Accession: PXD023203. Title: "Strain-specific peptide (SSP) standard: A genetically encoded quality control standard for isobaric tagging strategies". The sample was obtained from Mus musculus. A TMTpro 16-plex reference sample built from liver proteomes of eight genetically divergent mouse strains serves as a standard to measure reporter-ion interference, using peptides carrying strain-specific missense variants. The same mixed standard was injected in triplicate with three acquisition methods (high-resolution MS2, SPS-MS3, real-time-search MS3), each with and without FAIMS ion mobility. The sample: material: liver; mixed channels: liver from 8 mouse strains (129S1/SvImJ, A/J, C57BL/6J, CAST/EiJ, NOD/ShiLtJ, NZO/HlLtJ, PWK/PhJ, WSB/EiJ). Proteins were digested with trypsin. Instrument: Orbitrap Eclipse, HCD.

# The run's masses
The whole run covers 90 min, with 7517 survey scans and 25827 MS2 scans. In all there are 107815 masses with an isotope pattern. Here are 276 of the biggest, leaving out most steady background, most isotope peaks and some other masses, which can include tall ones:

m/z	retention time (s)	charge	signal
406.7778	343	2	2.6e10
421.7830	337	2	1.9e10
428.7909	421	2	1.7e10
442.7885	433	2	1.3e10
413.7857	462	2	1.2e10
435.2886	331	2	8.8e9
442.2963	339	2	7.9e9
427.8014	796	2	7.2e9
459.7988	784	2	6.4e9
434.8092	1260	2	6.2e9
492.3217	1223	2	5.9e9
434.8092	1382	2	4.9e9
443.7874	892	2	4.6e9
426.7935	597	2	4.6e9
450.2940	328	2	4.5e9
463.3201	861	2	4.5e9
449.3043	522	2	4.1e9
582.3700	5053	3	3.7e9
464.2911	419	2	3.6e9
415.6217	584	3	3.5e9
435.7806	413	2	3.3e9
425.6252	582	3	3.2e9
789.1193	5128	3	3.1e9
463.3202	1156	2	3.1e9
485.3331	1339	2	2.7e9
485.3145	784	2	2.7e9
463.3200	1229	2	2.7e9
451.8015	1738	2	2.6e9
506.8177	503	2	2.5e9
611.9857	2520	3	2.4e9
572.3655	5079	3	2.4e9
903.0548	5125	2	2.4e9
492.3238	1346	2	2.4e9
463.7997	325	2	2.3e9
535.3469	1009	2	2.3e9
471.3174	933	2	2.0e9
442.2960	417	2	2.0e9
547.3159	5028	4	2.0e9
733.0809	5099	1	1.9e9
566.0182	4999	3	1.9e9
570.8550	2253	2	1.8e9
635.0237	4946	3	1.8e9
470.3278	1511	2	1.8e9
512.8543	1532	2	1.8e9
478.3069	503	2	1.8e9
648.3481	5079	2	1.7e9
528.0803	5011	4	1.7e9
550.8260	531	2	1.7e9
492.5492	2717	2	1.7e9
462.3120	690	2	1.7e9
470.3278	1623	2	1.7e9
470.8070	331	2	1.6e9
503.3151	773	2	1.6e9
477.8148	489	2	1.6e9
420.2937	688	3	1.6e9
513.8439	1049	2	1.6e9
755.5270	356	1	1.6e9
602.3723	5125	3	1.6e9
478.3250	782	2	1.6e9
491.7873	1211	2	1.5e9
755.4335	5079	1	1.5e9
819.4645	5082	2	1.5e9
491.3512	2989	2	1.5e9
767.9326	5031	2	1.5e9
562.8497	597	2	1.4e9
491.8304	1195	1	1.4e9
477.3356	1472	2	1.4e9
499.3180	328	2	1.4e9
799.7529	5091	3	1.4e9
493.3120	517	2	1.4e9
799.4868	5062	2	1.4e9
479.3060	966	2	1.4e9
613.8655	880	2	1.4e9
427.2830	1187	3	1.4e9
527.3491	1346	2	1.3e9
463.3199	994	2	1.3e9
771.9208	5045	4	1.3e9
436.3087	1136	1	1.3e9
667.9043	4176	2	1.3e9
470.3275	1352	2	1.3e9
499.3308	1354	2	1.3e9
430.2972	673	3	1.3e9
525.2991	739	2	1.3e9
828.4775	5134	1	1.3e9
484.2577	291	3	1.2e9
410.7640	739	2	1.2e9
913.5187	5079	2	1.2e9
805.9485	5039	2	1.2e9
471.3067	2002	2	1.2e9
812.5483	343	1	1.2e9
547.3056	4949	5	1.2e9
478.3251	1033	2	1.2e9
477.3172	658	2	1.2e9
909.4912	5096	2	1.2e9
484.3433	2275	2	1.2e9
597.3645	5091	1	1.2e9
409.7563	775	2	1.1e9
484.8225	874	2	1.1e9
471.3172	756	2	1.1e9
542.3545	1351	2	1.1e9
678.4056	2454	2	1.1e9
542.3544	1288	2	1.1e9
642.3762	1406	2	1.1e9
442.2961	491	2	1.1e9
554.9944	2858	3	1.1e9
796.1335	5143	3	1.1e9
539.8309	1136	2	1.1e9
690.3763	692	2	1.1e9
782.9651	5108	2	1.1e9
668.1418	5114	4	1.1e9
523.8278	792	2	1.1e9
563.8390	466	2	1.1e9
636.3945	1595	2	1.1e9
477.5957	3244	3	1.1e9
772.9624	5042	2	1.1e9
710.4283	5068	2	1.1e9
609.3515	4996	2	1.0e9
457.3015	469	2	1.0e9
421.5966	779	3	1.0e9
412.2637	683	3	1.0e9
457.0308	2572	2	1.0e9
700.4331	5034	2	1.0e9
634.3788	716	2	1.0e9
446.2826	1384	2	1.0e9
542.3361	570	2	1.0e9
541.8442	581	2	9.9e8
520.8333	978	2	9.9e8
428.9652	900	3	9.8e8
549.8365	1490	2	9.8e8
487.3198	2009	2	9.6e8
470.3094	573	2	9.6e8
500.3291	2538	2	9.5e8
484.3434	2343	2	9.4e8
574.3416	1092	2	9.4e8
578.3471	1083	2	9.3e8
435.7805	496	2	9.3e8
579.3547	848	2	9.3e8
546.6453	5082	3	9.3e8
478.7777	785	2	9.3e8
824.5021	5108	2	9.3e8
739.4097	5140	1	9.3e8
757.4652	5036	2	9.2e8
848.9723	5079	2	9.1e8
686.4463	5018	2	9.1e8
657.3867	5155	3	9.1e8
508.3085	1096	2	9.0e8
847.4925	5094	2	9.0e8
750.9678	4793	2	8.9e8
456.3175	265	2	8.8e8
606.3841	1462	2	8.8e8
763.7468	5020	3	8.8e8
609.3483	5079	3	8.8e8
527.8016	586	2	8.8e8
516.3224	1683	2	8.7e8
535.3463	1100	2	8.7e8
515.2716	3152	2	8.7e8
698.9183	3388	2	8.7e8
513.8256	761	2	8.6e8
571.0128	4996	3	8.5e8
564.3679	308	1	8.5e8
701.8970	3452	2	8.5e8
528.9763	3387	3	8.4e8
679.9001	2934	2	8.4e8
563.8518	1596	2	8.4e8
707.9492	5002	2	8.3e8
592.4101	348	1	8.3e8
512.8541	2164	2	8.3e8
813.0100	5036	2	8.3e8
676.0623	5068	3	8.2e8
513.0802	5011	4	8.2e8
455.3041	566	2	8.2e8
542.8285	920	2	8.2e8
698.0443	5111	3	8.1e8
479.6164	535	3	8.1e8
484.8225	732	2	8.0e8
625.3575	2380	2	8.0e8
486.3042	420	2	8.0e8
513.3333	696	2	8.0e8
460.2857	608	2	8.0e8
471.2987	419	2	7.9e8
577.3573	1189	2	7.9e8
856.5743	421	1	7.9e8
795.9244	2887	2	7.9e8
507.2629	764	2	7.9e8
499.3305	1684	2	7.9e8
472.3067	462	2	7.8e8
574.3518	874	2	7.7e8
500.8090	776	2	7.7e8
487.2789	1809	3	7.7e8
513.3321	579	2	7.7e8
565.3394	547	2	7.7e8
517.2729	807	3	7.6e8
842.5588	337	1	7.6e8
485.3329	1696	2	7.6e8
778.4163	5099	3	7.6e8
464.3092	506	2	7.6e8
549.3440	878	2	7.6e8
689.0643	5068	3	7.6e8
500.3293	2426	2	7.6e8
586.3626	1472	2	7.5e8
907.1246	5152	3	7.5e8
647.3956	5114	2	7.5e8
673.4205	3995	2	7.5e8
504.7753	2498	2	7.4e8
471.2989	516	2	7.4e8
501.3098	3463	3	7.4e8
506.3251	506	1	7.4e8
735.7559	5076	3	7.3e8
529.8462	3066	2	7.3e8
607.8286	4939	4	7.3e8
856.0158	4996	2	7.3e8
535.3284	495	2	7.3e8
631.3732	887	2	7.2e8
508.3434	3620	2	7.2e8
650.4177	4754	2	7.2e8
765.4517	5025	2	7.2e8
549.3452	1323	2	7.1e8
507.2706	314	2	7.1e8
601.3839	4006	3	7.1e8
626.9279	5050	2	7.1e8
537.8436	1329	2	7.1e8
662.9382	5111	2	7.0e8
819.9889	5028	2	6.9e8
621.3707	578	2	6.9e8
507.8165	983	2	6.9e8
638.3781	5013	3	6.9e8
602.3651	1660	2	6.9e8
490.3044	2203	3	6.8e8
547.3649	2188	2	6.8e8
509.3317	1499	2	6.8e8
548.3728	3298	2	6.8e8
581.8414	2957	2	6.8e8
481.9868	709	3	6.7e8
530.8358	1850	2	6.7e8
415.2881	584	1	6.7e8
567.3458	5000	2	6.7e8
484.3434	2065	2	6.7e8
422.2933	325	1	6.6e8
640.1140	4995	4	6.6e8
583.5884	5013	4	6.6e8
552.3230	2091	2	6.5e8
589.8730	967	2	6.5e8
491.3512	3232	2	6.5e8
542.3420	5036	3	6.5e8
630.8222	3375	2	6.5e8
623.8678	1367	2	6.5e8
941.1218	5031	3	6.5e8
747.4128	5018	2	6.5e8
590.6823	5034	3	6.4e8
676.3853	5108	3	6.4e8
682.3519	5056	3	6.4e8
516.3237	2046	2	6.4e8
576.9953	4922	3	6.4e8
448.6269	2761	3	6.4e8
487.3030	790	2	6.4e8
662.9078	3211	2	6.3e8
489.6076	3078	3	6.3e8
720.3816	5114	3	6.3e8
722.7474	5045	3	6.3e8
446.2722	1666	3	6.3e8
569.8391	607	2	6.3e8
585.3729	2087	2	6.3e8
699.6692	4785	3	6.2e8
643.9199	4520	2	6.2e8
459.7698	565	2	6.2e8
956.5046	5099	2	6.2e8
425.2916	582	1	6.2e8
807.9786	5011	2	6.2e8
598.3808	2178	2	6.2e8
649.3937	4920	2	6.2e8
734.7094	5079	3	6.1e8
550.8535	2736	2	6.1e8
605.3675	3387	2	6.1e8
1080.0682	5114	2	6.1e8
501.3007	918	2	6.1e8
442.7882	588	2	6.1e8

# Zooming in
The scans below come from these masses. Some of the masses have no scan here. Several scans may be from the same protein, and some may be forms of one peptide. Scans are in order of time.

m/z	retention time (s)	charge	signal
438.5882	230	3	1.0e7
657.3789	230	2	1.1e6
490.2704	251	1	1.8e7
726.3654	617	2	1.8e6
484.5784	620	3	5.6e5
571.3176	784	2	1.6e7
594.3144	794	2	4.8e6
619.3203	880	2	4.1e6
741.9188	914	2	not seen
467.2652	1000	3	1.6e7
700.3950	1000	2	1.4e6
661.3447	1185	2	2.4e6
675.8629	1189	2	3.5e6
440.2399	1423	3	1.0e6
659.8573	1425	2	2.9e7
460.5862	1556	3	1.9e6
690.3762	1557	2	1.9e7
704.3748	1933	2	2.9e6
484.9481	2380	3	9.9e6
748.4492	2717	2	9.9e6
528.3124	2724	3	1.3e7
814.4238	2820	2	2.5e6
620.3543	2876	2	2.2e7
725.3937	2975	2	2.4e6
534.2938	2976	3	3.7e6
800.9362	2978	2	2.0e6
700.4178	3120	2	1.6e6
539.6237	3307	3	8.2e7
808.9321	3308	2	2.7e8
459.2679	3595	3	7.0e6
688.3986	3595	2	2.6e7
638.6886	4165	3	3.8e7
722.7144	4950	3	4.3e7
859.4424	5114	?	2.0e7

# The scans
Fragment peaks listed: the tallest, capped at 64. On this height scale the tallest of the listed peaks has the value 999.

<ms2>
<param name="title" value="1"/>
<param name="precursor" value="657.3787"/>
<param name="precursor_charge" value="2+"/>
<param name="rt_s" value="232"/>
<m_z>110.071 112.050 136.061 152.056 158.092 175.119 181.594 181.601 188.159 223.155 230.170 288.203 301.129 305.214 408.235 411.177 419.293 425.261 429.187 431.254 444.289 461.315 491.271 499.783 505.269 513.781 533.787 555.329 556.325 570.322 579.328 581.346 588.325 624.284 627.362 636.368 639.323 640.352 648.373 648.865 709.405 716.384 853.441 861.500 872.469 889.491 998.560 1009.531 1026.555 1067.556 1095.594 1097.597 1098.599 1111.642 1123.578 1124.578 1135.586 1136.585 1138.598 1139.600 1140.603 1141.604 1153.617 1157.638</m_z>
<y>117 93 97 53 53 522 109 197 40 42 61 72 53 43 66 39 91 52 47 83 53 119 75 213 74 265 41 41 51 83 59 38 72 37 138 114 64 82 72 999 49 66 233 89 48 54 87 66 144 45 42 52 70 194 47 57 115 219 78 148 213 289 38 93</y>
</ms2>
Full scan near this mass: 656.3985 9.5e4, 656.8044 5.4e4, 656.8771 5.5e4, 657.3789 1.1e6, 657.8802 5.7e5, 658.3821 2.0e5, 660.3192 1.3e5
Peak assignments:
- 110.07: imm. H
- 158.09: y1-NH3+
- 175.12: y1+
- 288.20: y2+
- 301.13: internal-YH
- 305.21: tag ion
- 408.24: y3-NH3+
- 425.26: y3+
- 429.19: internal-HQY
- 461.32: b1+
- 505.27: b5-NH3++
- 513.78: b5++
- 570.32: b6++
- 581.35: b2-NH3+
- 588.33: y4+
- 648.37: precursor-H2O++
- 648.87: precursor-NH3++
- 709.41: b3-NH3+
- 716.38: y5+
- 853.44: y6+
- 861.50: a4+
- 872.47: b4-NH3+
- 889.49: b4+
- 998.56: a5+
- 1009.53: b5-NH3+
- 1026.56: b5+
Peptide call: [TMTpro]-RHQYHIR
Certainty: 99%
Runners-up: none found

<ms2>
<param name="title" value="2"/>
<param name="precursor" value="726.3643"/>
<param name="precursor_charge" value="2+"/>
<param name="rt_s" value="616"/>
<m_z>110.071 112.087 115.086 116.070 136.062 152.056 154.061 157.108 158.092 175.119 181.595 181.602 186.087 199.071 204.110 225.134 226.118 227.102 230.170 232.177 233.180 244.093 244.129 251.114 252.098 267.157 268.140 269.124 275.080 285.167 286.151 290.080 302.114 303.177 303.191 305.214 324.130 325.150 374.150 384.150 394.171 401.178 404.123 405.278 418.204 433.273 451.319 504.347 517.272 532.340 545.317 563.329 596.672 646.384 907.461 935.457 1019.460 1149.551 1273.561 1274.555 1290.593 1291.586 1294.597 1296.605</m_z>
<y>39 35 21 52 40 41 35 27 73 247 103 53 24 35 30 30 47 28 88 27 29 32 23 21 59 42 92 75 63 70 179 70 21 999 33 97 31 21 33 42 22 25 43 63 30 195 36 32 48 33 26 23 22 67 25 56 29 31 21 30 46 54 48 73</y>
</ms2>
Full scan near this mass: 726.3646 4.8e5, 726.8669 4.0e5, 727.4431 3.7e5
Peak assignments:
- 112.09: imm. R-NH3
- 157.11: y1-H2O+
- 158.09: y1-NH3+
- 175.12: y1+
- 244.09: internal-DQ
- 275.08: internal-NC[Carbamidomethyl]
- 285.17: y2-H2O+
- 286.15: y2-NH3+
- 290.08: internal-C[Carbamidomethyl]E
- 303.18: y2+
- 305.21: tag ion
- 374.15: internal-VNC[Carbamidomethyl]
- 401.18: y3-NH3+
- 404.12: internal-NC[Carbamidomethyl]E
- 405.28: a1+
- 418.20: y3+
- 433.27: b1+
- 504.35: a2+
- 517.27: y4+
- 532.34: b2+
- 646.38: b3+
- 907.46: a5+
- 935.46: b5+
- 1019.46: y8+
- 1149.55: b7+
Peptide call: [TMTpro]-QVNC[Carbamidomethyl]EVDQR
Certainty: 99%
Runners-up: none found

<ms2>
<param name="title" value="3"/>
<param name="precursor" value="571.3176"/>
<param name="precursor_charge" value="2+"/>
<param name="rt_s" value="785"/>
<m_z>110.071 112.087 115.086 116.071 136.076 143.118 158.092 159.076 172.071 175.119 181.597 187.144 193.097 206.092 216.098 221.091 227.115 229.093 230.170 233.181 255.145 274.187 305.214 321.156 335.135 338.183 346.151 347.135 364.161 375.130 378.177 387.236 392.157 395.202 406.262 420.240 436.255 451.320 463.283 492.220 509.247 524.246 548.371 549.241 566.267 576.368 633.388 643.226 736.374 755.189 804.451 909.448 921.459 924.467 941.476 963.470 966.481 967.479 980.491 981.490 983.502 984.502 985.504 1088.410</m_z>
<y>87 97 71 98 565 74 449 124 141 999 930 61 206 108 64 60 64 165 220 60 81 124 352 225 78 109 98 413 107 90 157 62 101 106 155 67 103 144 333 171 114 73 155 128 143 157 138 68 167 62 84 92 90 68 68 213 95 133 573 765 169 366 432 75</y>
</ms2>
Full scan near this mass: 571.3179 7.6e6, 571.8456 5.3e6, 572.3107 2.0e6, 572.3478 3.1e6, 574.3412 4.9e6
Peak assignments:
- 112.09: imm. R-NH3
- 136.08: imm. Y
- 158.09: y1-NH3+
- 175.12: y1+
- 229.09: internal-GNG
- 305.21: tag ion
- 321.16: y2-NH3+
- 335.14: internal-NGY
- 338.18: y2+
- 378.18: y3-NH3+
- 392.16: internal-GNGY
- 395.20: y3+
- 406.26: b1+
- 463.28: b2+
- 492.22: y4-NH3+
- 509.25: y4+
- 548.37: a3+
- 549.24: y5-NH3+
- 566.27: y5+
- 576.37: b3+
- 633.39: b4+
- 736.37: y7+
- 804.45: b6+
Peptide call: [TMTpro]-TGIGNGYR
Certainty: 99%
Runners-up: none found

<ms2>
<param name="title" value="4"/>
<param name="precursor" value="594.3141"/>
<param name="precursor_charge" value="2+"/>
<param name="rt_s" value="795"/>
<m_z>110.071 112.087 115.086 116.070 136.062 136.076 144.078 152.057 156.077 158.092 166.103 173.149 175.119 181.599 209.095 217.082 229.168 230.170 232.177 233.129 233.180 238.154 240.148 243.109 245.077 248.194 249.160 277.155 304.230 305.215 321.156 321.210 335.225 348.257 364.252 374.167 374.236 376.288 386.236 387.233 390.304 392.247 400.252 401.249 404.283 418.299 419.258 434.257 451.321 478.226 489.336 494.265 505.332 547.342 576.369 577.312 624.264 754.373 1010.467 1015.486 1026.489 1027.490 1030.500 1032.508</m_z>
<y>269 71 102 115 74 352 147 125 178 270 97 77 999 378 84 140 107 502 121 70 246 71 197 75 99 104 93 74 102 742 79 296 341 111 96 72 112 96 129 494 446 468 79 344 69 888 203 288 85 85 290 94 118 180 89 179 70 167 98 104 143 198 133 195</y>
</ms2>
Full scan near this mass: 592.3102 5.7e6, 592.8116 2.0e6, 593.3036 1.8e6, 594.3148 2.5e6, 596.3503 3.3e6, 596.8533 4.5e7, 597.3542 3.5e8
Peak assignments:
- 112.09: imm. R-NH3
- 136.08: imm. Y
- 158.09: y1-NH3+
- 175.12: y1+
- 305.22: tag ion
- 374.17: y3-NH3+
- 434.26: b1+
- 478.23: y4+
- 547.34: b2+
- 624.26: y5-NH3+
- 754.37: y6+
Peptide call: [TMTpro]-EIYSSER
Certainty: 95%
Runners-up: none found

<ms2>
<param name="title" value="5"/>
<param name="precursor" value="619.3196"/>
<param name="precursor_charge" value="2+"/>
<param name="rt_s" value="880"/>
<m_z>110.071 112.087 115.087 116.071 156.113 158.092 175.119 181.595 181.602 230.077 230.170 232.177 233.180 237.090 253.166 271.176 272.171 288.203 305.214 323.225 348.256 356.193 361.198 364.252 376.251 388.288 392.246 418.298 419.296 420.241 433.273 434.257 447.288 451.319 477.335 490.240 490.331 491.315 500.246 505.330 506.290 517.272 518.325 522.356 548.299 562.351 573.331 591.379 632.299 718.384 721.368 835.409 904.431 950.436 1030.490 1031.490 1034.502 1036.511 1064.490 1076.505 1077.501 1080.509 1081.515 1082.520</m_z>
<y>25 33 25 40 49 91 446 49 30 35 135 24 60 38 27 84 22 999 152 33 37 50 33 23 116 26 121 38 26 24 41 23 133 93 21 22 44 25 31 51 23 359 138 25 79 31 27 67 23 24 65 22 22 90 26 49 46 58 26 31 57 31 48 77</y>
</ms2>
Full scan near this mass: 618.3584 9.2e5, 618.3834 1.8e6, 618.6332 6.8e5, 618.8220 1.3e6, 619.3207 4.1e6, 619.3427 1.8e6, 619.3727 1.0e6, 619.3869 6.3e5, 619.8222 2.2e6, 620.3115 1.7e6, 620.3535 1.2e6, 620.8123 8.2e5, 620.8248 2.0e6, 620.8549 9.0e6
Peak assignments:
- 112.09: imm. R-NH3
- 158.09: y1-NH3+
- 175.12: y1+
- 230.08: internal-DN
- 271.18: y2-NH3+
- 288.20: y2+
- 305.21: tag ion
- 364.25: a1+
- 392.25: b1+
- 491.32: b2+
- 500.25: y4-NH3+
- 517.27: y4+
- 632.30: y5+
- 721.37: b4+
- 835.41: b5+
- 950.44: b6+
Peptide call: [TMTpro]-SVS[Formyl]DNDIR
Certainty: 90%
Runners-up: none found

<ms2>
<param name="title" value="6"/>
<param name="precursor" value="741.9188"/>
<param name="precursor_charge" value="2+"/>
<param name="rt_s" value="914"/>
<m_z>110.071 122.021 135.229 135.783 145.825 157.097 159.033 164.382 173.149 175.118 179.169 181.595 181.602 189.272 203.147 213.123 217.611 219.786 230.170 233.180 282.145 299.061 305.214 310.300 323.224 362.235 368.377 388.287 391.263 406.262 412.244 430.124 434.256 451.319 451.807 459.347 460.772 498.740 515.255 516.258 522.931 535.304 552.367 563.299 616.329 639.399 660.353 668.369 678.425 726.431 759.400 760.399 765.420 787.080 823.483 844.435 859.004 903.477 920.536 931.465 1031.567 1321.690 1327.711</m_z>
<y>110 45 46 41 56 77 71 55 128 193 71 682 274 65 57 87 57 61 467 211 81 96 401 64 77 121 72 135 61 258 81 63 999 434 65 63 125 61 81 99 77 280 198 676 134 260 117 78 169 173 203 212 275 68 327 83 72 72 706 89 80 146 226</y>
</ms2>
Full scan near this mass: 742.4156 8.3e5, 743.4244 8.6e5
Peak assignments:
- 282.15: internal-PPS
- 305.21: tag ion
- 406.26: a1+
- 412.24: y5++
- 434.26: b1+
- 451.32: y1+
- 460.77: y6++
- 535.30: a2+
- 552.37: y2+
- 563.30: b2+
- 639.40: y3+
- 660.35: b3+
- 726.43: y4+
- 823.48: y5+
- 844.44: b5+
- 903.48: a6+
- 920.54: y6+
- 931.47: b6+
- 1031.57: y7-H2O+
Peptide call: [TMTpro]-EEPPSSTK[TMTpro]
Certainty: 99%
Runners-up: none found

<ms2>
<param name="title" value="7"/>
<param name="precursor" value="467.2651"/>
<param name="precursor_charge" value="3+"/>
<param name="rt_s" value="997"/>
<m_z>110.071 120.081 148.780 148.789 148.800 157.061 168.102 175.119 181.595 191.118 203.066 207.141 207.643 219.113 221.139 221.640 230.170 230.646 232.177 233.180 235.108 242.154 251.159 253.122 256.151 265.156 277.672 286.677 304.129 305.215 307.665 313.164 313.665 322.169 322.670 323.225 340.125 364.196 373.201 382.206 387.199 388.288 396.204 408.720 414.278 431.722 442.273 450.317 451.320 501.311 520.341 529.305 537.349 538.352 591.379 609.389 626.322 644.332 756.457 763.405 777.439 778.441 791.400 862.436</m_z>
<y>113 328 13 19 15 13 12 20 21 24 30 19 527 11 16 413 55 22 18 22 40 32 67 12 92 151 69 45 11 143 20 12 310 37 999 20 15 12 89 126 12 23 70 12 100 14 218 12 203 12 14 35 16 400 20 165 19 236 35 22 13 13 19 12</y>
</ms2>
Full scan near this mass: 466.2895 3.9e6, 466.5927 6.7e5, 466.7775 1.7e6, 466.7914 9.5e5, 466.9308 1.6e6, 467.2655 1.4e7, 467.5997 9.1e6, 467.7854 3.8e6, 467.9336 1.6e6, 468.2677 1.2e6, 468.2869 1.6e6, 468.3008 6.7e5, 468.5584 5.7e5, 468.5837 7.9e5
Peak assignments:
- 110.07: imm. H
- 120.08: imm. F
- 191.12: internal-FA-CO
- 203.07: internal-SD
- 219.11: internal-FA
- 221.64: b1++
- 256.15: b2-H2O++
- 265.16: b2++
- 305.22: tag ion
- 313.67: b3-H2O++
- 322.67: b3++
- 387.20: b4-H2O++
- 396.20: b4++
- 414.28: a1+
- 431.72: b5++
- 442.27: b1+
- 451.32: y1+
- 501.31: a2+
- 520.34: y2-H2O+
- 529.31: b2+
- 538.35: y2+
- 591.38: y3-H2O+
- 609.39: y3+
- 626.32: b3-H2O+
- 644.33: b3+
- 756.46: y4+
- 763.41: a4+
- 791.40: b4+
- 862.44: b5+
Peptide call: [TMTpro]-HSDFASK[TMTpro]
Certainty: 99%
Runners-up: none found

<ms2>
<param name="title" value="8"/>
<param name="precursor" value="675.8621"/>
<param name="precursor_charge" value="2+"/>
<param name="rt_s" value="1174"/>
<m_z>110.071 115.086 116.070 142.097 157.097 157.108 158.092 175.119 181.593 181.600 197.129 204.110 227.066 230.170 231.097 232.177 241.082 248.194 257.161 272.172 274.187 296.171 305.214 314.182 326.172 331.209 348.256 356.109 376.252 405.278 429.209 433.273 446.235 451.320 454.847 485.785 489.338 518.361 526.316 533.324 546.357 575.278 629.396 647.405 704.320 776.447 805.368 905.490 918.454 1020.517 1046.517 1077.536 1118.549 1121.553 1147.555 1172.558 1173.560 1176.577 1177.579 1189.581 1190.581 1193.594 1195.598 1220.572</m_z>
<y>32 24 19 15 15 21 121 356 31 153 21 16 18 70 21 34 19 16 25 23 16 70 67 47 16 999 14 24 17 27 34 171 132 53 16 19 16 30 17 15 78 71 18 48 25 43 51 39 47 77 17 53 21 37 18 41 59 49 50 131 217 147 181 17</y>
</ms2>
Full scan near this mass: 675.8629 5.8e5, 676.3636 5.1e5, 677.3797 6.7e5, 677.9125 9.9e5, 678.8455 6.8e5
Peak assignments:
- 157.10: internal-GV
- 157.11: y1-H2O+
- 158.09: y1-NH3+
- 175.12: y1+
- 231.10: internal-TE
- 257.16: y2-NH3+
- 274.19: y2+
- 305.21: tag ion
- 314.18: y3-NH3+
- 331.21: y3+
- 405.28: a1+
- 429.21: y4-NH3+
- 433.27: b1+
- 446.24: y4+
- 518.36: a2+
- 546.36: b2+
- 575.28: y5+
- 629.40: b3-H2O+
- 647.41: b3+
- 704.32: y6+
- 776.45: b4+
- 805.37: y7+
- 905.49: b5+
- 918.45: y8+
- 1020.52: b6+
- 1077.54: b7+
Peptide call: [TMTpro]-QLTEEDGVR
Certainty: 99%
Runners-up: none found

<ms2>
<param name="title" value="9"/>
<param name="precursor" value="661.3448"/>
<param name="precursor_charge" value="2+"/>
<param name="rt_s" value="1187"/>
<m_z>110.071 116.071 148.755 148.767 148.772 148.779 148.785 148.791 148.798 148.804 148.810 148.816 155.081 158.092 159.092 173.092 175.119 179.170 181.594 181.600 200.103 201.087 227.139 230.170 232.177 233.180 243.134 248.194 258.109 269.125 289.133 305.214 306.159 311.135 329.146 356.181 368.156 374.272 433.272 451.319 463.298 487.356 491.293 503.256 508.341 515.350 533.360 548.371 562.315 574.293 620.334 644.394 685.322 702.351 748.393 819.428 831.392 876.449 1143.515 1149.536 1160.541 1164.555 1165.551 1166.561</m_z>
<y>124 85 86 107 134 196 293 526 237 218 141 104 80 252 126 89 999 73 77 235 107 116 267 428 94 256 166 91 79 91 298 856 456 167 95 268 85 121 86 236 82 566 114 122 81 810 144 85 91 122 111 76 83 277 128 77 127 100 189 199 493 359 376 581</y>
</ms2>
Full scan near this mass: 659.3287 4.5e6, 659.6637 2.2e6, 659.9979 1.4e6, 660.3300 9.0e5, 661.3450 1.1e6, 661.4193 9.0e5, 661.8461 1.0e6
Peak assignments:
- 158.09: y1-NH3+
- 159.09: imm. W
- 175.12: y1+
- 305.21: tag ion
- 463.30: a1+
- 491.29: b1+
- 503.26: y5+
- 574.29: y6+
- 620.33: b2+
- 685.32: y7-NH3+
- 702.35: y7+
- 748.39: b3+
- 819.43: b4+
- 831.39: y8+
- 876.45: b5+
Peptide call: [TMTpro]-WEQAGAAER
Certainty: 99%
Runners-up: none found

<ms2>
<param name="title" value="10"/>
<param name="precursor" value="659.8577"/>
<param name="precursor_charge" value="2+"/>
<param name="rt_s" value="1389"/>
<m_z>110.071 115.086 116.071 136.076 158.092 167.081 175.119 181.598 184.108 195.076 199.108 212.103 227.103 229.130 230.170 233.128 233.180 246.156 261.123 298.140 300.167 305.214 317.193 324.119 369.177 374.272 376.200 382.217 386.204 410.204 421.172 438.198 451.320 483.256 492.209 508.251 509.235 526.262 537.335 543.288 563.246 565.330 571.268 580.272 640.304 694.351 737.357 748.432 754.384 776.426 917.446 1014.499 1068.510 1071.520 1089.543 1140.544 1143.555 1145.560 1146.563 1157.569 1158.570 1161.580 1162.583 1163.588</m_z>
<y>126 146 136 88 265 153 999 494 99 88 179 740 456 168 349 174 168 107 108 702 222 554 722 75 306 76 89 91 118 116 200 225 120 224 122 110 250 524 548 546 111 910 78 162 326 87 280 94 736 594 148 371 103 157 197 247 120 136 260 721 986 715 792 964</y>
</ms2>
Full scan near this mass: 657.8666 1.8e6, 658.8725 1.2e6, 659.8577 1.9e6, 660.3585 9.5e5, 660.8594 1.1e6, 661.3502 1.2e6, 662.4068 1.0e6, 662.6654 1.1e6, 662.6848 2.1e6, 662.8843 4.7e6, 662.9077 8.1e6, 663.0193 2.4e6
Peak assignments:
- 136.08: imm. Y
- 158.09: y1-NH3+
- 175.12: y1+
- 229.13: y2-NH3+
- 246.16: y2+
- 298.14: internal-PEA
- 300.17: y3-NH3+
- 305.21: tag ion
- 317.19: y3+
- 369.18: internal-PEAA
- 374.27: a1+
- 438.20: internal-PNPE
- 509.24: internal-PNPEA
- 526.26: y5-NH3+
- 537.34: a2+
- 543.29: y5+
- 565.33: b2+
- 580.27: internal-PNPEAA
- 640.30: y6-NH3+
- 737.36: y7-NH3+
- 748.43: a4+
- 754.38: y7+
- 776.43: b4+
- 917.45: y8+
Peptide call: [TMTpro]-PYPNPEAAR
Certainty: 99%
Runners-up: none found

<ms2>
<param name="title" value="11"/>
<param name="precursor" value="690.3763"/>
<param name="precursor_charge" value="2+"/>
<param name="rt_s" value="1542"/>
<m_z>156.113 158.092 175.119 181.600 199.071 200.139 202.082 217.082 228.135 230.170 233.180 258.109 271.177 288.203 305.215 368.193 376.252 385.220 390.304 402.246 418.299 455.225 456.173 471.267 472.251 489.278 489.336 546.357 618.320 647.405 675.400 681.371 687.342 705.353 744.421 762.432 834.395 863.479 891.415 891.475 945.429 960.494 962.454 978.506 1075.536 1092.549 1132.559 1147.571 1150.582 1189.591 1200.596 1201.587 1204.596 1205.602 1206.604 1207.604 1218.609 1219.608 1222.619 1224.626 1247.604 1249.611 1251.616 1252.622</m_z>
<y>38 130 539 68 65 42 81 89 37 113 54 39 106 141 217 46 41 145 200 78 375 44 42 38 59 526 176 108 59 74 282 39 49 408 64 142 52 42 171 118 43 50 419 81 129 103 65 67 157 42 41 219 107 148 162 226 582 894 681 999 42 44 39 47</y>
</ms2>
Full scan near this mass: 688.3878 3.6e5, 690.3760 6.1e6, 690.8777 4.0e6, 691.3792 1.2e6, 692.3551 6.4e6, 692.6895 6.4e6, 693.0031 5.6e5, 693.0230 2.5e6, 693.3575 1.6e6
Peak assignments:
- 158.09: y1-NH3+
- 175.12: y1+
- 199.07: internal-ES-H2O
- 200.14: internal-NL-CO
- 202.08: internal-SN
- 217.08: internal-ES
- 228.14: internal-NL
- 258.11: internal-AGE
- 271.18: y2-NH3+
- 288.20: y2+
- 305.22: tag ion
- 385.22: y3-NH3+
- 390.30: a1+
- 402.25: y3+
- 418.30: b1+
- 471.27: y4-H2O+
- 472.25: y4-NH3+
- 489.28: y4+
- 489.34: b2+
- 546.36: b3+
- 618.32: y5+
- 647.41: a4+
- 675.40: b4+
- 681.37: precursor-H2O++
- 687.34: y6-H2O+
- 705.35: y6+
- 744.42: b5-H2O+
- 762.43: b5+
- 834.40: y7+
- 863.48: a6+
- 891.42: y8+
- 891.48: b6+
- 945.43: y9-NH3+
- 960.49: b7-H2O+
- 962.45: y9+
- 978.51: b7+
- 1092.55: b8+
Peptide call: [TMTpro]-LAGESESNLR
Certainty: 99%
Runners-up: none found

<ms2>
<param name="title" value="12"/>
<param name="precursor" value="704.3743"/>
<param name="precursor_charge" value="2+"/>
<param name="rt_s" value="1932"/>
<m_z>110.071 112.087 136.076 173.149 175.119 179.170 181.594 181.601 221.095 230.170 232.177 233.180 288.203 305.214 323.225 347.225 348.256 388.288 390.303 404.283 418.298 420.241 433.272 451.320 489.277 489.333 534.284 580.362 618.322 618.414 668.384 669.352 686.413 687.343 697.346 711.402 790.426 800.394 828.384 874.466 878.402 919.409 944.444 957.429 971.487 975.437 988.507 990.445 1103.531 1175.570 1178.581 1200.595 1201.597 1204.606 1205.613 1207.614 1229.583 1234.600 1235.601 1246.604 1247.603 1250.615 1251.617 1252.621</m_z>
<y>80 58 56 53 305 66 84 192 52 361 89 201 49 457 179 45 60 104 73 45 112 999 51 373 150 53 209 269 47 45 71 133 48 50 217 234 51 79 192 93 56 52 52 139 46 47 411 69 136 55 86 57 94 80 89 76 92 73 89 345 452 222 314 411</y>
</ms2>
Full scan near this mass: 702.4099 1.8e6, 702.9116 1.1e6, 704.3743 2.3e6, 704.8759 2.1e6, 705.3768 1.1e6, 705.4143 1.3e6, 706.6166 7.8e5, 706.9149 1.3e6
Compared with scan 11, the neutral mass is about 28.00 Da heavier. The peaks in common include that scan's b1+, b2+, y1+, y2+, y4+ and y5+. Moved by the same mass: scan 11's b5+ to 790.43, y8+ to 919.41, y9+ to 990.45.
Peak assignments:
- 112.09: imm. R-NH3
- 175.12: y1+
- 288.20: y2+
- 305.21: tag ion
- 390.30: a1+
- 418.30: b1+
- 489.28: y4+
- 489.33: b2+
- 618.32: y5+
- 790.43: b5+
- 919.41: y8+
- 990.45: y9+
Peptide call: [TMTpro]-LAGES[Formyl]ESNLR
Certainty: 65%
Runners-up: something else (confidence 35%)

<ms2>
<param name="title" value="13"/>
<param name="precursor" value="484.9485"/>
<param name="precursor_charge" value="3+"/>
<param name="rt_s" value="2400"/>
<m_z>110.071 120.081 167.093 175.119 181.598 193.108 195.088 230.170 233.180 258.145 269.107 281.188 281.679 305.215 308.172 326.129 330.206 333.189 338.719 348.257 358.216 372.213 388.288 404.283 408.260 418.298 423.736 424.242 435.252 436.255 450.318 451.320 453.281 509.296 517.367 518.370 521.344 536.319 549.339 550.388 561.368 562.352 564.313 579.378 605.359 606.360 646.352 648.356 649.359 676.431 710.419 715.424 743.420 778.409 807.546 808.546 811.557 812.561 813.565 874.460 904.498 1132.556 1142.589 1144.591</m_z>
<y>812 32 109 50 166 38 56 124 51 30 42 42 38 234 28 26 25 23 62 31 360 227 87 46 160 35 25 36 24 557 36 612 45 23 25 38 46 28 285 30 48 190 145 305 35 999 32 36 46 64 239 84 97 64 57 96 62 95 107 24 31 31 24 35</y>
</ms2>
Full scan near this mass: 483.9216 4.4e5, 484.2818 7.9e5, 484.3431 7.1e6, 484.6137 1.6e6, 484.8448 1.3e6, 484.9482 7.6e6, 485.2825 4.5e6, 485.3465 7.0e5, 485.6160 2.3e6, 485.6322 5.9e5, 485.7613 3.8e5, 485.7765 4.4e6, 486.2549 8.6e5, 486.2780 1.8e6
Peak assignments:
- 110.07: imm. H
- 167.09: internal-GH-CO
- 195.09: internal-GH
- 269.11: internal-HM
- 281.68: y2-NH3++
- 305.22: tag ion
- 308.17: internal-IGH
- 326.13: internal-GHM
- 372.21: b4++
- 408.26: a1+
- 424.24: y4++
- 436.26: b1+
- 451.32: y1+
- 509.30: y6++
- 521.34: a2+
- 549.34: b2+
- 561.37: y2-H2O+
- 562.35: y2-NH3+
- 579.38: y2+
- 606.36: b3+
- 710.42: y3+
- 715.42: a4+
- 743.42: b4+
- 874.46: b5+
- 904.50: y5+
Peptide call: [TMTpro]-MIGHMQK[TMTpro]
Certainty: 99%
Runners-up: none found

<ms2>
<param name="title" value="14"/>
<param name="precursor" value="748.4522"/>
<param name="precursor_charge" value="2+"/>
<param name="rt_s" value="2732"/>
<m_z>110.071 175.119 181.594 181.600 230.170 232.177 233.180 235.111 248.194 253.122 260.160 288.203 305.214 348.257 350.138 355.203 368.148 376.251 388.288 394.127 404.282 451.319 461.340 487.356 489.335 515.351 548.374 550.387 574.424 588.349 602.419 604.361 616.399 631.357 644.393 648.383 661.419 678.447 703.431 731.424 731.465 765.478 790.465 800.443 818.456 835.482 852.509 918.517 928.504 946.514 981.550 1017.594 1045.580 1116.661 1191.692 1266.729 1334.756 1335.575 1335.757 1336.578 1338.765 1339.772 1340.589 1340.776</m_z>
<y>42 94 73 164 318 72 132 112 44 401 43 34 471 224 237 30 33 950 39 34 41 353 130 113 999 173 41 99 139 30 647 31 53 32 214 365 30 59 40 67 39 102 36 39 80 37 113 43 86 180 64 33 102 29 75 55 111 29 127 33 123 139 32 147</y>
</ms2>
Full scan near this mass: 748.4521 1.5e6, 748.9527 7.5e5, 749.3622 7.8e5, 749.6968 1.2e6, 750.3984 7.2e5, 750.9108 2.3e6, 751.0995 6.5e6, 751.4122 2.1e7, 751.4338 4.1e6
Peak assignments:
- 305.21: tag ion
- 451.32: y1+
- 487.36: a2+
- 515.35: b2+
- 550.39: y2+
- 616.40: a3+
- 644.39: b3+
- 661.42: y3-NH3+
- 678.45: y3+
- 703.43: a4+
- 731.42: b4+
- 765.48: y4+
- 790.47: a5+
- 800.44: b5-H2O+
- 818.46: b5+
- 835.48: y5-NH3+
- 852.51: y5+
- 918.52: a6+
- 928.50: b6-H2O+
- 946.51: b6+
- 981.55: y6+
- 1017.59: a7+
- 1045.58: b7+
Peptide call: [TMTpro]-PLESSQVK[TMTpro]
Certainty: 99%
Runners-up: none found

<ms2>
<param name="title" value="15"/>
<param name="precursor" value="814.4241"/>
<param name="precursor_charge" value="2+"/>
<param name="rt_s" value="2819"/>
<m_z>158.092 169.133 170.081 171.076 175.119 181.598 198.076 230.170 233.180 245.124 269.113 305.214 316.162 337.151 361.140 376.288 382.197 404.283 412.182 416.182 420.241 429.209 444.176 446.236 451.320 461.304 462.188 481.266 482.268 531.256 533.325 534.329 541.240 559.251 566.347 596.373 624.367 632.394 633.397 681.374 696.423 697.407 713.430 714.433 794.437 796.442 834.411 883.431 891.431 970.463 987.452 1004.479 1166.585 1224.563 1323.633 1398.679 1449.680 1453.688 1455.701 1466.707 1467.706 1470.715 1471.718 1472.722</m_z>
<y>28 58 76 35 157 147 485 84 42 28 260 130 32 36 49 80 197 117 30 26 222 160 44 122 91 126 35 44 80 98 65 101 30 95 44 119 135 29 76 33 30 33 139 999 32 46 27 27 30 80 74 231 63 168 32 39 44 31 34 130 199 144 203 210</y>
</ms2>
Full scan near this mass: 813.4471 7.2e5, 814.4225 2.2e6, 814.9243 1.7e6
Peak assignments:
- 158.09: y1-NH3+
- 175.12: y1+
- 305.21: tag ion
- 316.16: y3-NH3+
- 376.29: a1+
- 404.28: b1+
- 412.18: internal-P[Oxidation]GPSG
- 429.21: y4-NH3+
- 446.24: y4+
- 461.30: b2+
- 559.25: internal-P[Oxidation]GPSGF
- 596.37: a3+
- 624.37: b3+
- 794.44: b5+
- 834.41: y8+
- 891.43: y9+
- 987.45: y10-NH3+
- 1004.48: y10+
- 1224.56: y12+
Peptide call: [TMTpro]-VGYP[Oxidation]GPSGFP[Oxidation]GTR
Certainty: 75%
Runners-up: something else (confidence 25%)

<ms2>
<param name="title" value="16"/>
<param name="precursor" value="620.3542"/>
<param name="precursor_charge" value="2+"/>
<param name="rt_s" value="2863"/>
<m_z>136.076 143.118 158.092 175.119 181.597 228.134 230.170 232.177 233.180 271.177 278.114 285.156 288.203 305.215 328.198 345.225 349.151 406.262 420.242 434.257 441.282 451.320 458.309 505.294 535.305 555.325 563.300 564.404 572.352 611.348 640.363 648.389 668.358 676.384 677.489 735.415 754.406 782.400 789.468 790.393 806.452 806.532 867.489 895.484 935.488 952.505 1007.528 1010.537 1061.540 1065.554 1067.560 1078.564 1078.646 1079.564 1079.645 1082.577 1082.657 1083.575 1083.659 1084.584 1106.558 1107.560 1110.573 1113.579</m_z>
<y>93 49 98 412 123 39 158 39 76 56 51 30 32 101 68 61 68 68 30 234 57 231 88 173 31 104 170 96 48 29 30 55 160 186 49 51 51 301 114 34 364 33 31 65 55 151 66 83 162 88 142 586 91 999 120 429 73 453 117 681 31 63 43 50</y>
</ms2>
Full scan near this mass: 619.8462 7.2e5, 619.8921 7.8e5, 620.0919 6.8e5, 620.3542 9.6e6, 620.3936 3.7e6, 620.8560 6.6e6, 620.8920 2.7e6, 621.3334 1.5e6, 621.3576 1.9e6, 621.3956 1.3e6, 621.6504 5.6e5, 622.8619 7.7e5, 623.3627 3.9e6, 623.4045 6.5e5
Peak assignments:
- 136.08: imm. Y
- 158.09: y1-NH3+
- 175.12: y1+
- 271.18: y2-NH3+
- 285.16: internal-NLG
- 288.20: y2+
- 305.22: tag ion
- 328.20: y3-NH3+
- 345.23: y3+
- 349.15: internal-AYN
- 406.26: a1+
- 434.26: b1+
- 441.28: y4-NH3+
- 458.31: y4+
- 505.29: b2+
- 555.33: y5-NH3+
- 572.35: y5+
- 611.35: precursor-H2O++
- 640.36: a3+
- 668.36: b3+
- 735.42: y6+
- 754.41: a4+
- 782.40: b4+
- 806.45: y7+
- 867.49: a5+
- 895.48: b5+
- 935.49: b6-NH3+
- 952.51: b6+
Peptide call: [TMTpro]-EAYNLGIR
Certainty: 99%
Runners-up: none found

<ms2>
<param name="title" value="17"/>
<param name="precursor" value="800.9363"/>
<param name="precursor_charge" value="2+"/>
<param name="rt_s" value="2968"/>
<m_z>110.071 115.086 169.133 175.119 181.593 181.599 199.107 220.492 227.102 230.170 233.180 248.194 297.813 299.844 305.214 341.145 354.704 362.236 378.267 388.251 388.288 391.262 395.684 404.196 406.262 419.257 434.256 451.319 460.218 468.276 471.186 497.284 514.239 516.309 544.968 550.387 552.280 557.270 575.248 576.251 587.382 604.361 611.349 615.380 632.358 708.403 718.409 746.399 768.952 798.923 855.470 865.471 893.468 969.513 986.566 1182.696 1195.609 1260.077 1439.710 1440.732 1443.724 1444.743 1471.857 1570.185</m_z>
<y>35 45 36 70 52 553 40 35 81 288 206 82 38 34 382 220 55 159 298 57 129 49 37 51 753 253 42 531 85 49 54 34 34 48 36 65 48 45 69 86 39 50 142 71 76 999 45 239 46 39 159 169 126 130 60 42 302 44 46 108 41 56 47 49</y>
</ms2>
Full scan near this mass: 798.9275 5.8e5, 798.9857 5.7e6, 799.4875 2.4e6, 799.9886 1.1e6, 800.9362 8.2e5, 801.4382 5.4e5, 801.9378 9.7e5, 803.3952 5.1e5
Peak assignments:
- 199.11: internal-PE-CO
- 227.10: internal-PE
- 305.21: tag ion
- 341.15: internal-PEN
- 378.27: a1+
- 406.26: b1+
- 451.32: y1+
- 604.36: a3+
- 611.35: y2+
- 632.36: b3+
- 708.40: y3+
- 718.41: a4+
- 746.40: b4+
- 855.47: y4+
- 865.47: a5+
- 893.47: b5+
- 969.51: y5+
- 1195.61: y7+
Peptide call: [TMTpro]-TPENFPC[Carbamidomethyl]K[TMTpro]
Certainty: 99%
Runners-up: none found

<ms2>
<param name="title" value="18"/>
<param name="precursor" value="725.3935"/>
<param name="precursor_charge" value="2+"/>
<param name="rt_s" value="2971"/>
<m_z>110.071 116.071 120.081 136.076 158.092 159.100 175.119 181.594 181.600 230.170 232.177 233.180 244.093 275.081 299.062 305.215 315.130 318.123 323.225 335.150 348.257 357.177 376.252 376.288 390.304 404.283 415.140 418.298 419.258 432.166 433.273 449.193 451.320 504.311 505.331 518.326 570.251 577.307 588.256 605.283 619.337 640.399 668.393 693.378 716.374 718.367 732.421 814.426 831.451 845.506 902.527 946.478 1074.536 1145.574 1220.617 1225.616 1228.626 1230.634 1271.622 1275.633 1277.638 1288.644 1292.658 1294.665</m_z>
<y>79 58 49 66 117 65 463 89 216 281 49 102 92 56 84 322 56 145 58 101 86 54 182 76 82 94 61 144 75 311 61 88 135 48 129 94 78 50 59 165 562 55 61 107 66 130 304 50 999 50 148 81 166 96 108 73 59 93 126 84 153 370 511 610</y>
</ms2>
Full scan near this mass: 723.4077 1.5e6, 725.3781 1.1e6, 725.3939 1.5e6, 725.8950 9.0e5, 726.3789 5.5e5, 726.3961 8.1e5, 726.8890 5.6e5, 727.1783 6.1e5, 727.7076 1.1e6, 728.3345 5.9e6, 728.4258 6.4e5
Peak assignments:
- 158.09: y1-NH3+
- 175.12: y1+
- 244.09: internal-GAD
- 275.08: internal-NC[Carbamidomethyl]
- 305.22: tag ion
- 318.12: y2-NH3+
- 335.15: y2+
- 348.26: a1+
- 357.18: internal-GADI
- 376.25: b1+
- 432.17: y3-NH3+
- 433.27: b2+
- 449.19: y3+
- 504.31: b3+
- 588.26: y5-NH3+
- 605.28: y5+
- 619.34: b4+
- 718.37: y6+
- 732.42: b5+
- 814.43: y7-NH3+
- 831.45: y7+
- 845.51: b6+
- 902.53: b7+
- 946.48: y8+
- 1074.54: y10+
Peptide call: [TMTpro]-AGADIIGVNC[Carbamidomethyl]R
Certainty: 99%
Runners-up: none found

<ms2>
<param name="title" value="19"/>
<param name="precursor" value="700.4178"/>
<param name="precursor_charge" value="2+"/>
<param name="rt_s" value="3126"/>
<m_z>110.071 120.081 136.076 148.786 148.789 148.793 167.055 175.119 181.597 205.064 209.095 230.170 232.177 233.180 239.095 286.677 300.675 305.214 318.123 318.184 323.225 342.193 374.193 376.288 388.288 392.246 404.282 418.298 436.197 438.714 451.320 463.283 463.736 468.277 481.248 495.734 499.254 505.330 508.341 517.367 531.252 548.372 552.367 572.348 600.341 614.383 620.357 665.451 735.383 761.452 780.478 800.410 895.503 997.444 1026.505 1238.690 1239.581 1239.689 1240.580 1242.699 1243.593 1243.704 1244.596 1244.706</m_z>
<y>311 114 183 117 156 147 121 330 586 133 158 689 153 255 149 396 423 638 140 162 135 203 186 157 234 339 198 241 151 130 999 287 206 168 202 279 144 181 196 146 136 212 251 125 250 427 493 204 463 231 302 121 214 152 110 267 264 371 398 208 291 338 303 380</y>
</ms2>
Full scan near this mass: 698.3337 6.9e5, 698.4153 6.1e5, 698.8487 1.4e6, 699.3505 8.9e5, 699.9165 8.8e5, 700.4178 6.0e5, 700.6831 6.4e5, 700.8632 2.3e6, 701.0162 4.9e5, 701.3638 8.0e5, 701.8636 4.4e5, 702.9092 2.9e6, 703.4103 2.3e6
Peak assignments:
- 305.21: tag ion
- 392.25: b1+
- 451.32: y1+
- 505.33: b2+
- 552.37: y2+
- 620.36: b3+
- 665.45: y3+
- 735.38: b4+
- 780.48: y4+
- 895.50: y5+
Peptide call: [TMTpro]-SLN[Deamidated]DITK[TMTpro]
Certainty: 99%
Runners-up: none found

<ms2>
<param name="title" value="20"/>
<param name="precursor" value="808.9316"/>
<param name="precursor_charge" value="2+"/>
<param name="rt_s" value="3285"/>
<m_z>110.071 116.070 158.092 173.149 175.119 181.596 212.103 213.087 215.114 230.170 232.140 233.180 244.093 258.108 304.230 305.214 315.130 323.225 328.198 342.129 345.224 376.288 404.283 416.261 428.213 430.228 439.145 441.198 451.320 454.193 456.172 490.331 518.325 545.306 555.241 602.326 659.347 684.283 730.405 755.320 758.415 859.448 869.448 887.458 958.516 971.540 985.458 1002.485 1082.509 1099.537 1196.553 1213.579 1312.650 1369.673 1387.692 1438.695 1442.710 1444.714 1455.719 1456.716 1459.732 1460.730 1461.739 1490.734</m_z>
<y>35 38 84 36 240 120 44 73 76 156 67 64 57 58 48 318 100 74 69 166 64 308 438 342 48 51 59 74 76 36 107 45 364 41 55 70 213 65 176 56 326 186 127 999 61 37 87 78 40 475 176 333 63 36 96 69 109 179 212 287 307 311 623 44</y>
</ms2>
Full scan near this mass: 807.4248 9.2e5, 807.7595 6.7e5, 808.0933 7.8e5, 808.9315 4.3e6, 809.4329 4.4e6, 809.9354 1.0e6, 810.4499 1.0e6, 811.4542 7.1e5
Peak assignments:
- 158.09: y1-NH3+
- 175.12: y1+
- 212.10: internal-NP
- 213.09: internal-PD
- 215.11: y2-NH3+
- 232.14: y2+
- 244.09: internal-GGE
- 258.11: internal-GEA
- 305.21: tag ion
- 315.13: internal-GGEA
- 328.20: y3-NH3+
- 342.13: internal-PDE
- 345.22: y3+
- 376.29: a1+
- 404.28: b1+
- 416.26: y4+
- 441.20: internal-PDEV
- 456.17: internal-NPDE
- 490.33: a2+
- 518.33: b2+
- 545.31: y5+
- 555.24: internal-PDEVGG
- 602.33: y6+
- 659.35: y7+
- 730.41: b4+
- 758.42: y8+
- 859.45: b5+
- 869.45: y9-H2O+
- 887.46: y9+
- 958.52: b6+
- 985.46: y10-NH3+
- 1002.49: y10+
- 1082.51: y11-NH3+
- 1099.54: y11+
- 1196.55: y12-NH3+
- 1213.58: y12+
Peptide call: [TMTpro]-VNPDEVGGEALGR
Certainty: 99%
Runners-up: none found

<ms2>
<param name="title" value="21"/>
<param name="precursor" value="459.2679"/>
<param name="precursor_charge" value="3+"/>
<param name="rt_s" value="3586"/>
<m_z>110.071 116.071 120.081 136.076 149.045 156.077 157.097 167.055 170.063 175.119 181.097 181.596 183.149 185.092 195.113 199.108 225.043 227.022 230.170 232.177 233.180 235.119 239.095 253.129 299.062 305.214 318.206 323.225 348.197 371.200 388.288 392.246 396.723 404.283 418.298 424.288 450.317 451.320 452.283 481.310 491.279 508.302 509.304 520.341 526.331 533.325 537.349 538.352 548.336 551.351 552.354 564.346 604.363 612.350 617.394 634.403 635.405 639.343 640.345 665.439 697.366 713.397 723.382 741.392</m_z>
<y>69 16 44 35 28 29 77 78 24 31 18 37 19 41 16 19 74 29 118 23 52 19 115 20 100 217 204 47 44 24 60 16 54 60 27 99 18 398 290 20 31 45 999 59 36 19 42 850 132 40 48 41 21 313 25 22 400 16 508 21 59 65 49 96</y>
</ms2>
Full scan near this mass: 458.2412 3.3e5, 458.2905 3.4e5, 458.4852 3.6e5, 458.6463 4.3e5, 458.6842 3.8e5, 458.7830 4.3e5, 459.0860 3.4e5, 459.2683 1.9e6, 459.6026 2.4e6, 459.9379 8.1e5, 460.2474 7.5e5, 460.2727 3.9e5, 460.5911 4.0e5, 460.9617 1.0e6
Peak assignments:
- 120.08: imm. F
- 157.10: internal-PS-CO
- 181.10: internal-TP-H2O
- 185.09: internal-PS
- 199.11: internal-TP
- 305.21: tag ion
- 318.21: y3++
- 424.29: a1+
- 451.32: y1+
- 452.28: b1+
- 481.31: a2+
- 509.30: b2+
- 520.34: y2-H2O+
- 538.35: y2+
- 612.35: a3+
- 617.39: y3-H2O+
- 635.41: y3+
- 640.35: b3+
- 713.40: a4+
- 723.38: b4-H2O+
- 741.39: b4+
Peptide call: [TMTpro]-FGMTPSK[TMTpro]
Certainty: 99%
Runners-up: none found

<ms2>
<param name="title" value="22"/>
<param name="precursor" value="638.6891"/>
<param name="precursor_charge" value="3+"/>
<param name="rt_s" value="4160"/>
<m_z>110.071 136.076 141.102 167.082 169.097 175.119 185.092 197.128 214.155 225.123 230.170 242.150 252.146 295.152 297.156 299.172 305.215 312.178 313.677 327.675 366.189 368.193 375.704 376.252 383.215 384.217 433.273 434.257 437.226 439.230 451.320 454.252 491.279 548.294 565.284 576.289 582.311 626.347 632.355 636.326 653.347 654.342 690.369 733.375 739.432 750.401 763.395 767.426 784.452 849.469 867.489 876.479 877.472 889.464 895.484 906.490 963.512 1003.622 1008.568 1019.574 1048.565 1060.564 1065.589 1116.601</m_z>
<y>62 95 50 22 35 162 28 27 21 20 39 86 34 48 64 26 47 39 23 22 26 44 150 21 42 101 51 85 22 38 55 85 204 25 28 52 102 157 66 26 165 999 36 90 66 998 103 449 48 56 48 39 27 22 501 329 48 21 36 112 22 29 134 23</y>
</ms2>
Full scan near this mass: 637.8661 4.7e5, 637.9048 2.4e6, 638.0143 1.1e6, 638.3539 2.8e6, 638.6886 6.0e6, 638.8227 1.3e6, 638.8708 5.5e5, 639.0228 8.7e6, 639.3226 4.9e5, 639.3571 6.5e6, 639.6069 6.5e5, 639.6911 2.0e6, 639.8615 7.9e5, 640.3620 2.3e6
Peak assignments:
- 110.07: imm. H
- 136.08: imm. Y
- 141.10: internal-PA-CO
- 169.10: internal-PA
- 175.12: y1+
- 197.13: internal-VP
- 214.16: internal-LQ-CO
- 242.15: internal-LQ
- 295.15: y2-NH3+
- 297.16: internal-PAQ
- 299.17: internal-QIG
- 305.22: tag ion
- 312.18: y2+
- 366.19: y3-NH3+
- 368.19: internal-PAQA
- 375.70: y7++
- 383.22: y3+
- 434.26: b1+
- 437.23: y4-NH3+
- 439.23: internal-PAQAA
- 454.25: y4+
- 491.28: b2+
- 565.28: y5-NH3+
- 576.29: internal-PAQAAH
- 582.31: y5+
- 626.35: a3+
- 636.33: b3-H2O+
- 653.35: y6+
- 654.34: b3+
- 733.38: y7-NH3+
- 739.43: a4+
- 750.40: y7+
- 767.43: b4+
- 849.47: y8+
- 867.49: a5+
- 877.47: b5-H2O+
- 889.46: y9-NH3+
- 895.48: b5+
- 906.49: y9+
- 1008.57: b6+
- 1019.57: y10+
- 1048.57: b7-NH3+
- 1065.59: b7+
Peptide call: [TMTpro]-EGYLQIGVPAQAAHR
Certainty: 99%
Runners-up: none found

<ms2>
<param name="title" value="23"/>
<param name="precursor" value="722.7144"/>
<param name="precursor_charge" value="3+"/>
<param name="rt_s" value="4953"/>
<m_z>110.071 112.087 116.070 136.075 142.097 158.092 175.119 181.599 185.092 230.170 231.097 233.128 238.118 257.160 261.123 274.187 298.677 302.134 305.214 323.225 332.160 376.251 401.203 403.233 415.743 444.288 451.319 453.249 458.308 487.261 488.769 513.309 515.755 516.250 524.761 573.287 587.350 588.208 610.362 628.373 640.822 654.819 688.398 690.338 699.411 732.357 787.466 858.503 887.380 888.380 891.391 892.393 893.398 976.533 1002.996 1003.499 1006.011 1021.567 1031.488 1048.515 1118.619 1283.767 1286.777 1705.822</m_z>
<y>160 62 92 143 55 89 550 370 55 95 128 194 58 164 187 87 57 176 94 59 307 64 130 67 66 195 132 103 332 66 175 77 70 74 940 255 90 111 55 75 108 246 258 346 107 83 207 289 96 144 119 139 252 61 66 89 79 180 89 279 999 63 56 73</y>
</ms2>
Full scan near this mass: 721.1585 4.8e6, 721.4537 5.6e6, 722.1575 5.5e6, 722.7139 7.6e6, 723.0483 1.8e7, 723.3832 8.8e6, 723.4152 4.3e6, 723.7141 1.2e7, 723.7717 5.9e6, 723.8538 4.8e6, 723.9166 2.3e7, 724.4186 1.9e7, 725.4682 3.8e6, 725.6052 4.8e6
Peak assignments:
- 112.09: imm. R-NH3
- 136.08: imm. Y
- 158.09: y1-NH3+
- 175.12: y1+
- 185.09: internal-PS
- 231.10: internal-TE
- 233.13: internal-PY-CO
- 257.16: y2-NH3+
- 261.12: internal-PY
- 274.19: y2+
- 302.13: internal-TEA
- 305.21: tag ion
- 332.16: internal-PYA
- 401.20: internal-AVTE
- 415.74: b5++
- 458.31: y4+
- 515.76: b7-H2O++
- 516.25: b7-NH3++
- 524.76: b7++
- 573.29: b8++
- 587.35: y5+
- 588.21: internal-PSANCD
- 628.37: b3-NH3+
- 654.82: b9++
- 688.40: y6+
- 690.34: b10++
- 699.41: b4-NH3+
- 787.47: y7+
- 858.50: y8+
- 1021.57: y9+
- 1031.49: b7-NH3+
- 1048.52: b7+
- 1118.62: y10+
- 1705.82: y16+
Peptide call: [TMTpro]-RPSANCDPYAVTEAIVR
Certainty: 99%
Runners-up: none found

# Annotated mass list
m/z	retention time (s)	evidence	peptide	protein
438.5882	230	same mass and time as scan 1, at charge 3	[TMTpro]-RHQYHIR	Glul
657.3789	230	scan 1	[TMTpro]-RHQYHIR	Glul
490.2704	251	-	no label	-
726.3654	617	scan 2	[TMTpro]-QVNC[Carbamidomethyl]EVDQR	Acaca
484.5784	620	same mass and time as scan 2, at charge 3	[TMTpro]-QVNC[Carbamidomethyl]EVDQR	Acaca
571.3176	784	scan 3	[TMTpro]-TGIGNGYR	Plg
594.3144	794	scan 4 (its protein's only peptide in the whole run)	[TMTpro]-EIYSSER	Tfr2 (rests on one peptide)
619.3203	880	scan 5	[TMTpro]-SVS[Formyl]DNDIR	Vcp
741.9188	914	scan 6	[TMTpro]-EEPPSSTK[TMTpro]	H2-D1
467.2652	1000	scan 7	[TMTpro]-HSDFASK[TMTpro]	Gc
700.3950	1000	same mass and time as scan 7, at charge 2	[TMTpro]-HSDFASK[TMTpro]	Gc
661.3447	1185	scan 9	[TMTpro]-WEQAGAAER	H2-D1 (or a close relative)
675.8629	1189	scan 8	[TMTpro]-QLTEEDGVR	Acaca
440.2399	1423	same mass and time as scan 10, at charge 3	[TMTpro]-PYPNPEAAR	Cyc1
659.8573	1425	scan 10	[TMTpro]-PYPNPEAAR	Cyc1
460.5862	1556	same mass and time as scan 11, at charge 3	[TMTpro]-LAGESESNLR	Vcp
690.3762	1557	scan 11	[TMTpro]-LAGESESNLR	Vcp
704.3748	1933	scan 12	[TMTpro]-LAGES[Formyl]ESNLR (uncertain)	Vcp, if the peptide is right
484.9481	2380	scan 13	[TMTpro]-MIGHMQK[TMTpro]	Agxt
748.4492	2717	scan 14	[TMTpro]-PLESSQVK[TMTpro]	Tfg
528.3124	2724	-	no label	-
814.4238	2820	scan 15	[TMTpro]-VGYP[Oxidation]GPSGFP[Oxidation]GTR (uncertain)	Col4a2, if the peptide is right
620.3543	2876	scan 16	[TMTpro]-EAYNLGIR	Bhmt2
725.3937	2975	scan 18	[TMTpro]-AGADIIGVNC[Carbamidomethyl]R	Bhmt2
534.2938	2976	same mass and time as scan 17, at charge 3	[TMTpro]-TPENFPC[Carbamidomethyl]K[TMTpro]	Plg
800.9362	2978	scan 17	[TMTpro]-TPENFPC[Carbamidomethyl]K[TMTpro]	Plg
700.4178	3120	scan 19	[TMTpro]-SLN[Deamidated]DITK[TMTpro]	Atp5po
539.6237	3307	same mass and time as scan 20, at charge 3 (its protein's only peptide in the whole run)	[TMTpro]-VNPDEVGGEALGR	Hbb-b2 (or a close relative) (rests on one peptide)
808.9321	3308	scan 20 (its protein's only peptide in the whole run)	[TMTpro]-VNPDEVGGEALGR	Hbb-b2 (or a close relative) (rests on one peptide)
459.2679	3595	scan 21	[TMTpro]-FGMTPSK[TMTpro]	Vcp
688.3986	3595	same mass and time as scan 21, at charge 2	[TMTpro]-FGMTPSK[TMTpro]	Vcp
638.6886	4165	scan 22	[TMTpro]-EGYLQIGVPAQAAHR	Ces1
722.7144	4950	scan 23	[TMTpro]-RPSANCDPYAVTEAIVR	Glul
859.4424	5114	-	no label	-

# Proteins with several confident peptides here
- Scans 1 and 23: 2 peptides of Glutamine synthetase (Glul, P15105). These scans cover residues 280-286 and 341-357 of its 373 residues.
- Scans 2 and 8: 2 peptides of Acetyl-CoA carboxylase 1 (Acaca, Q5SWU9). These scans cover residues 1338-1346 and 2276-2284 of its 2345 residues.
- Scans 3 and 17: 2 peptides of Plasminogen (Plg, P20918). These scans cover residues 105-112 and 310-317 of its 812 residues.
- Scans 5, 11 and 21: 3 peptides of Transitional endoplasmic reticulum ATPase (Vcp, Q01853). These scans cover residues 278-287, 506-512 and 746-753 of its 806 residues. Scan 12 may belong here too.
- Scans 6 and 9: 2 peptides of H-2 class I histocompatibility antigen, alpha chain (H2-D1, P01895). These scans cover residues 104-112 and 234-241 of its 298 residues. 1 of the peptides could also come from a close relative.
- Scans 16 and 18: 2 peptides of S-methylmethionine--homocysteine S-methyltransferase BHMT2 (Bhmt2, Q91WS4). These scans cover residues 199-209 and 278-285 of its 363 residues.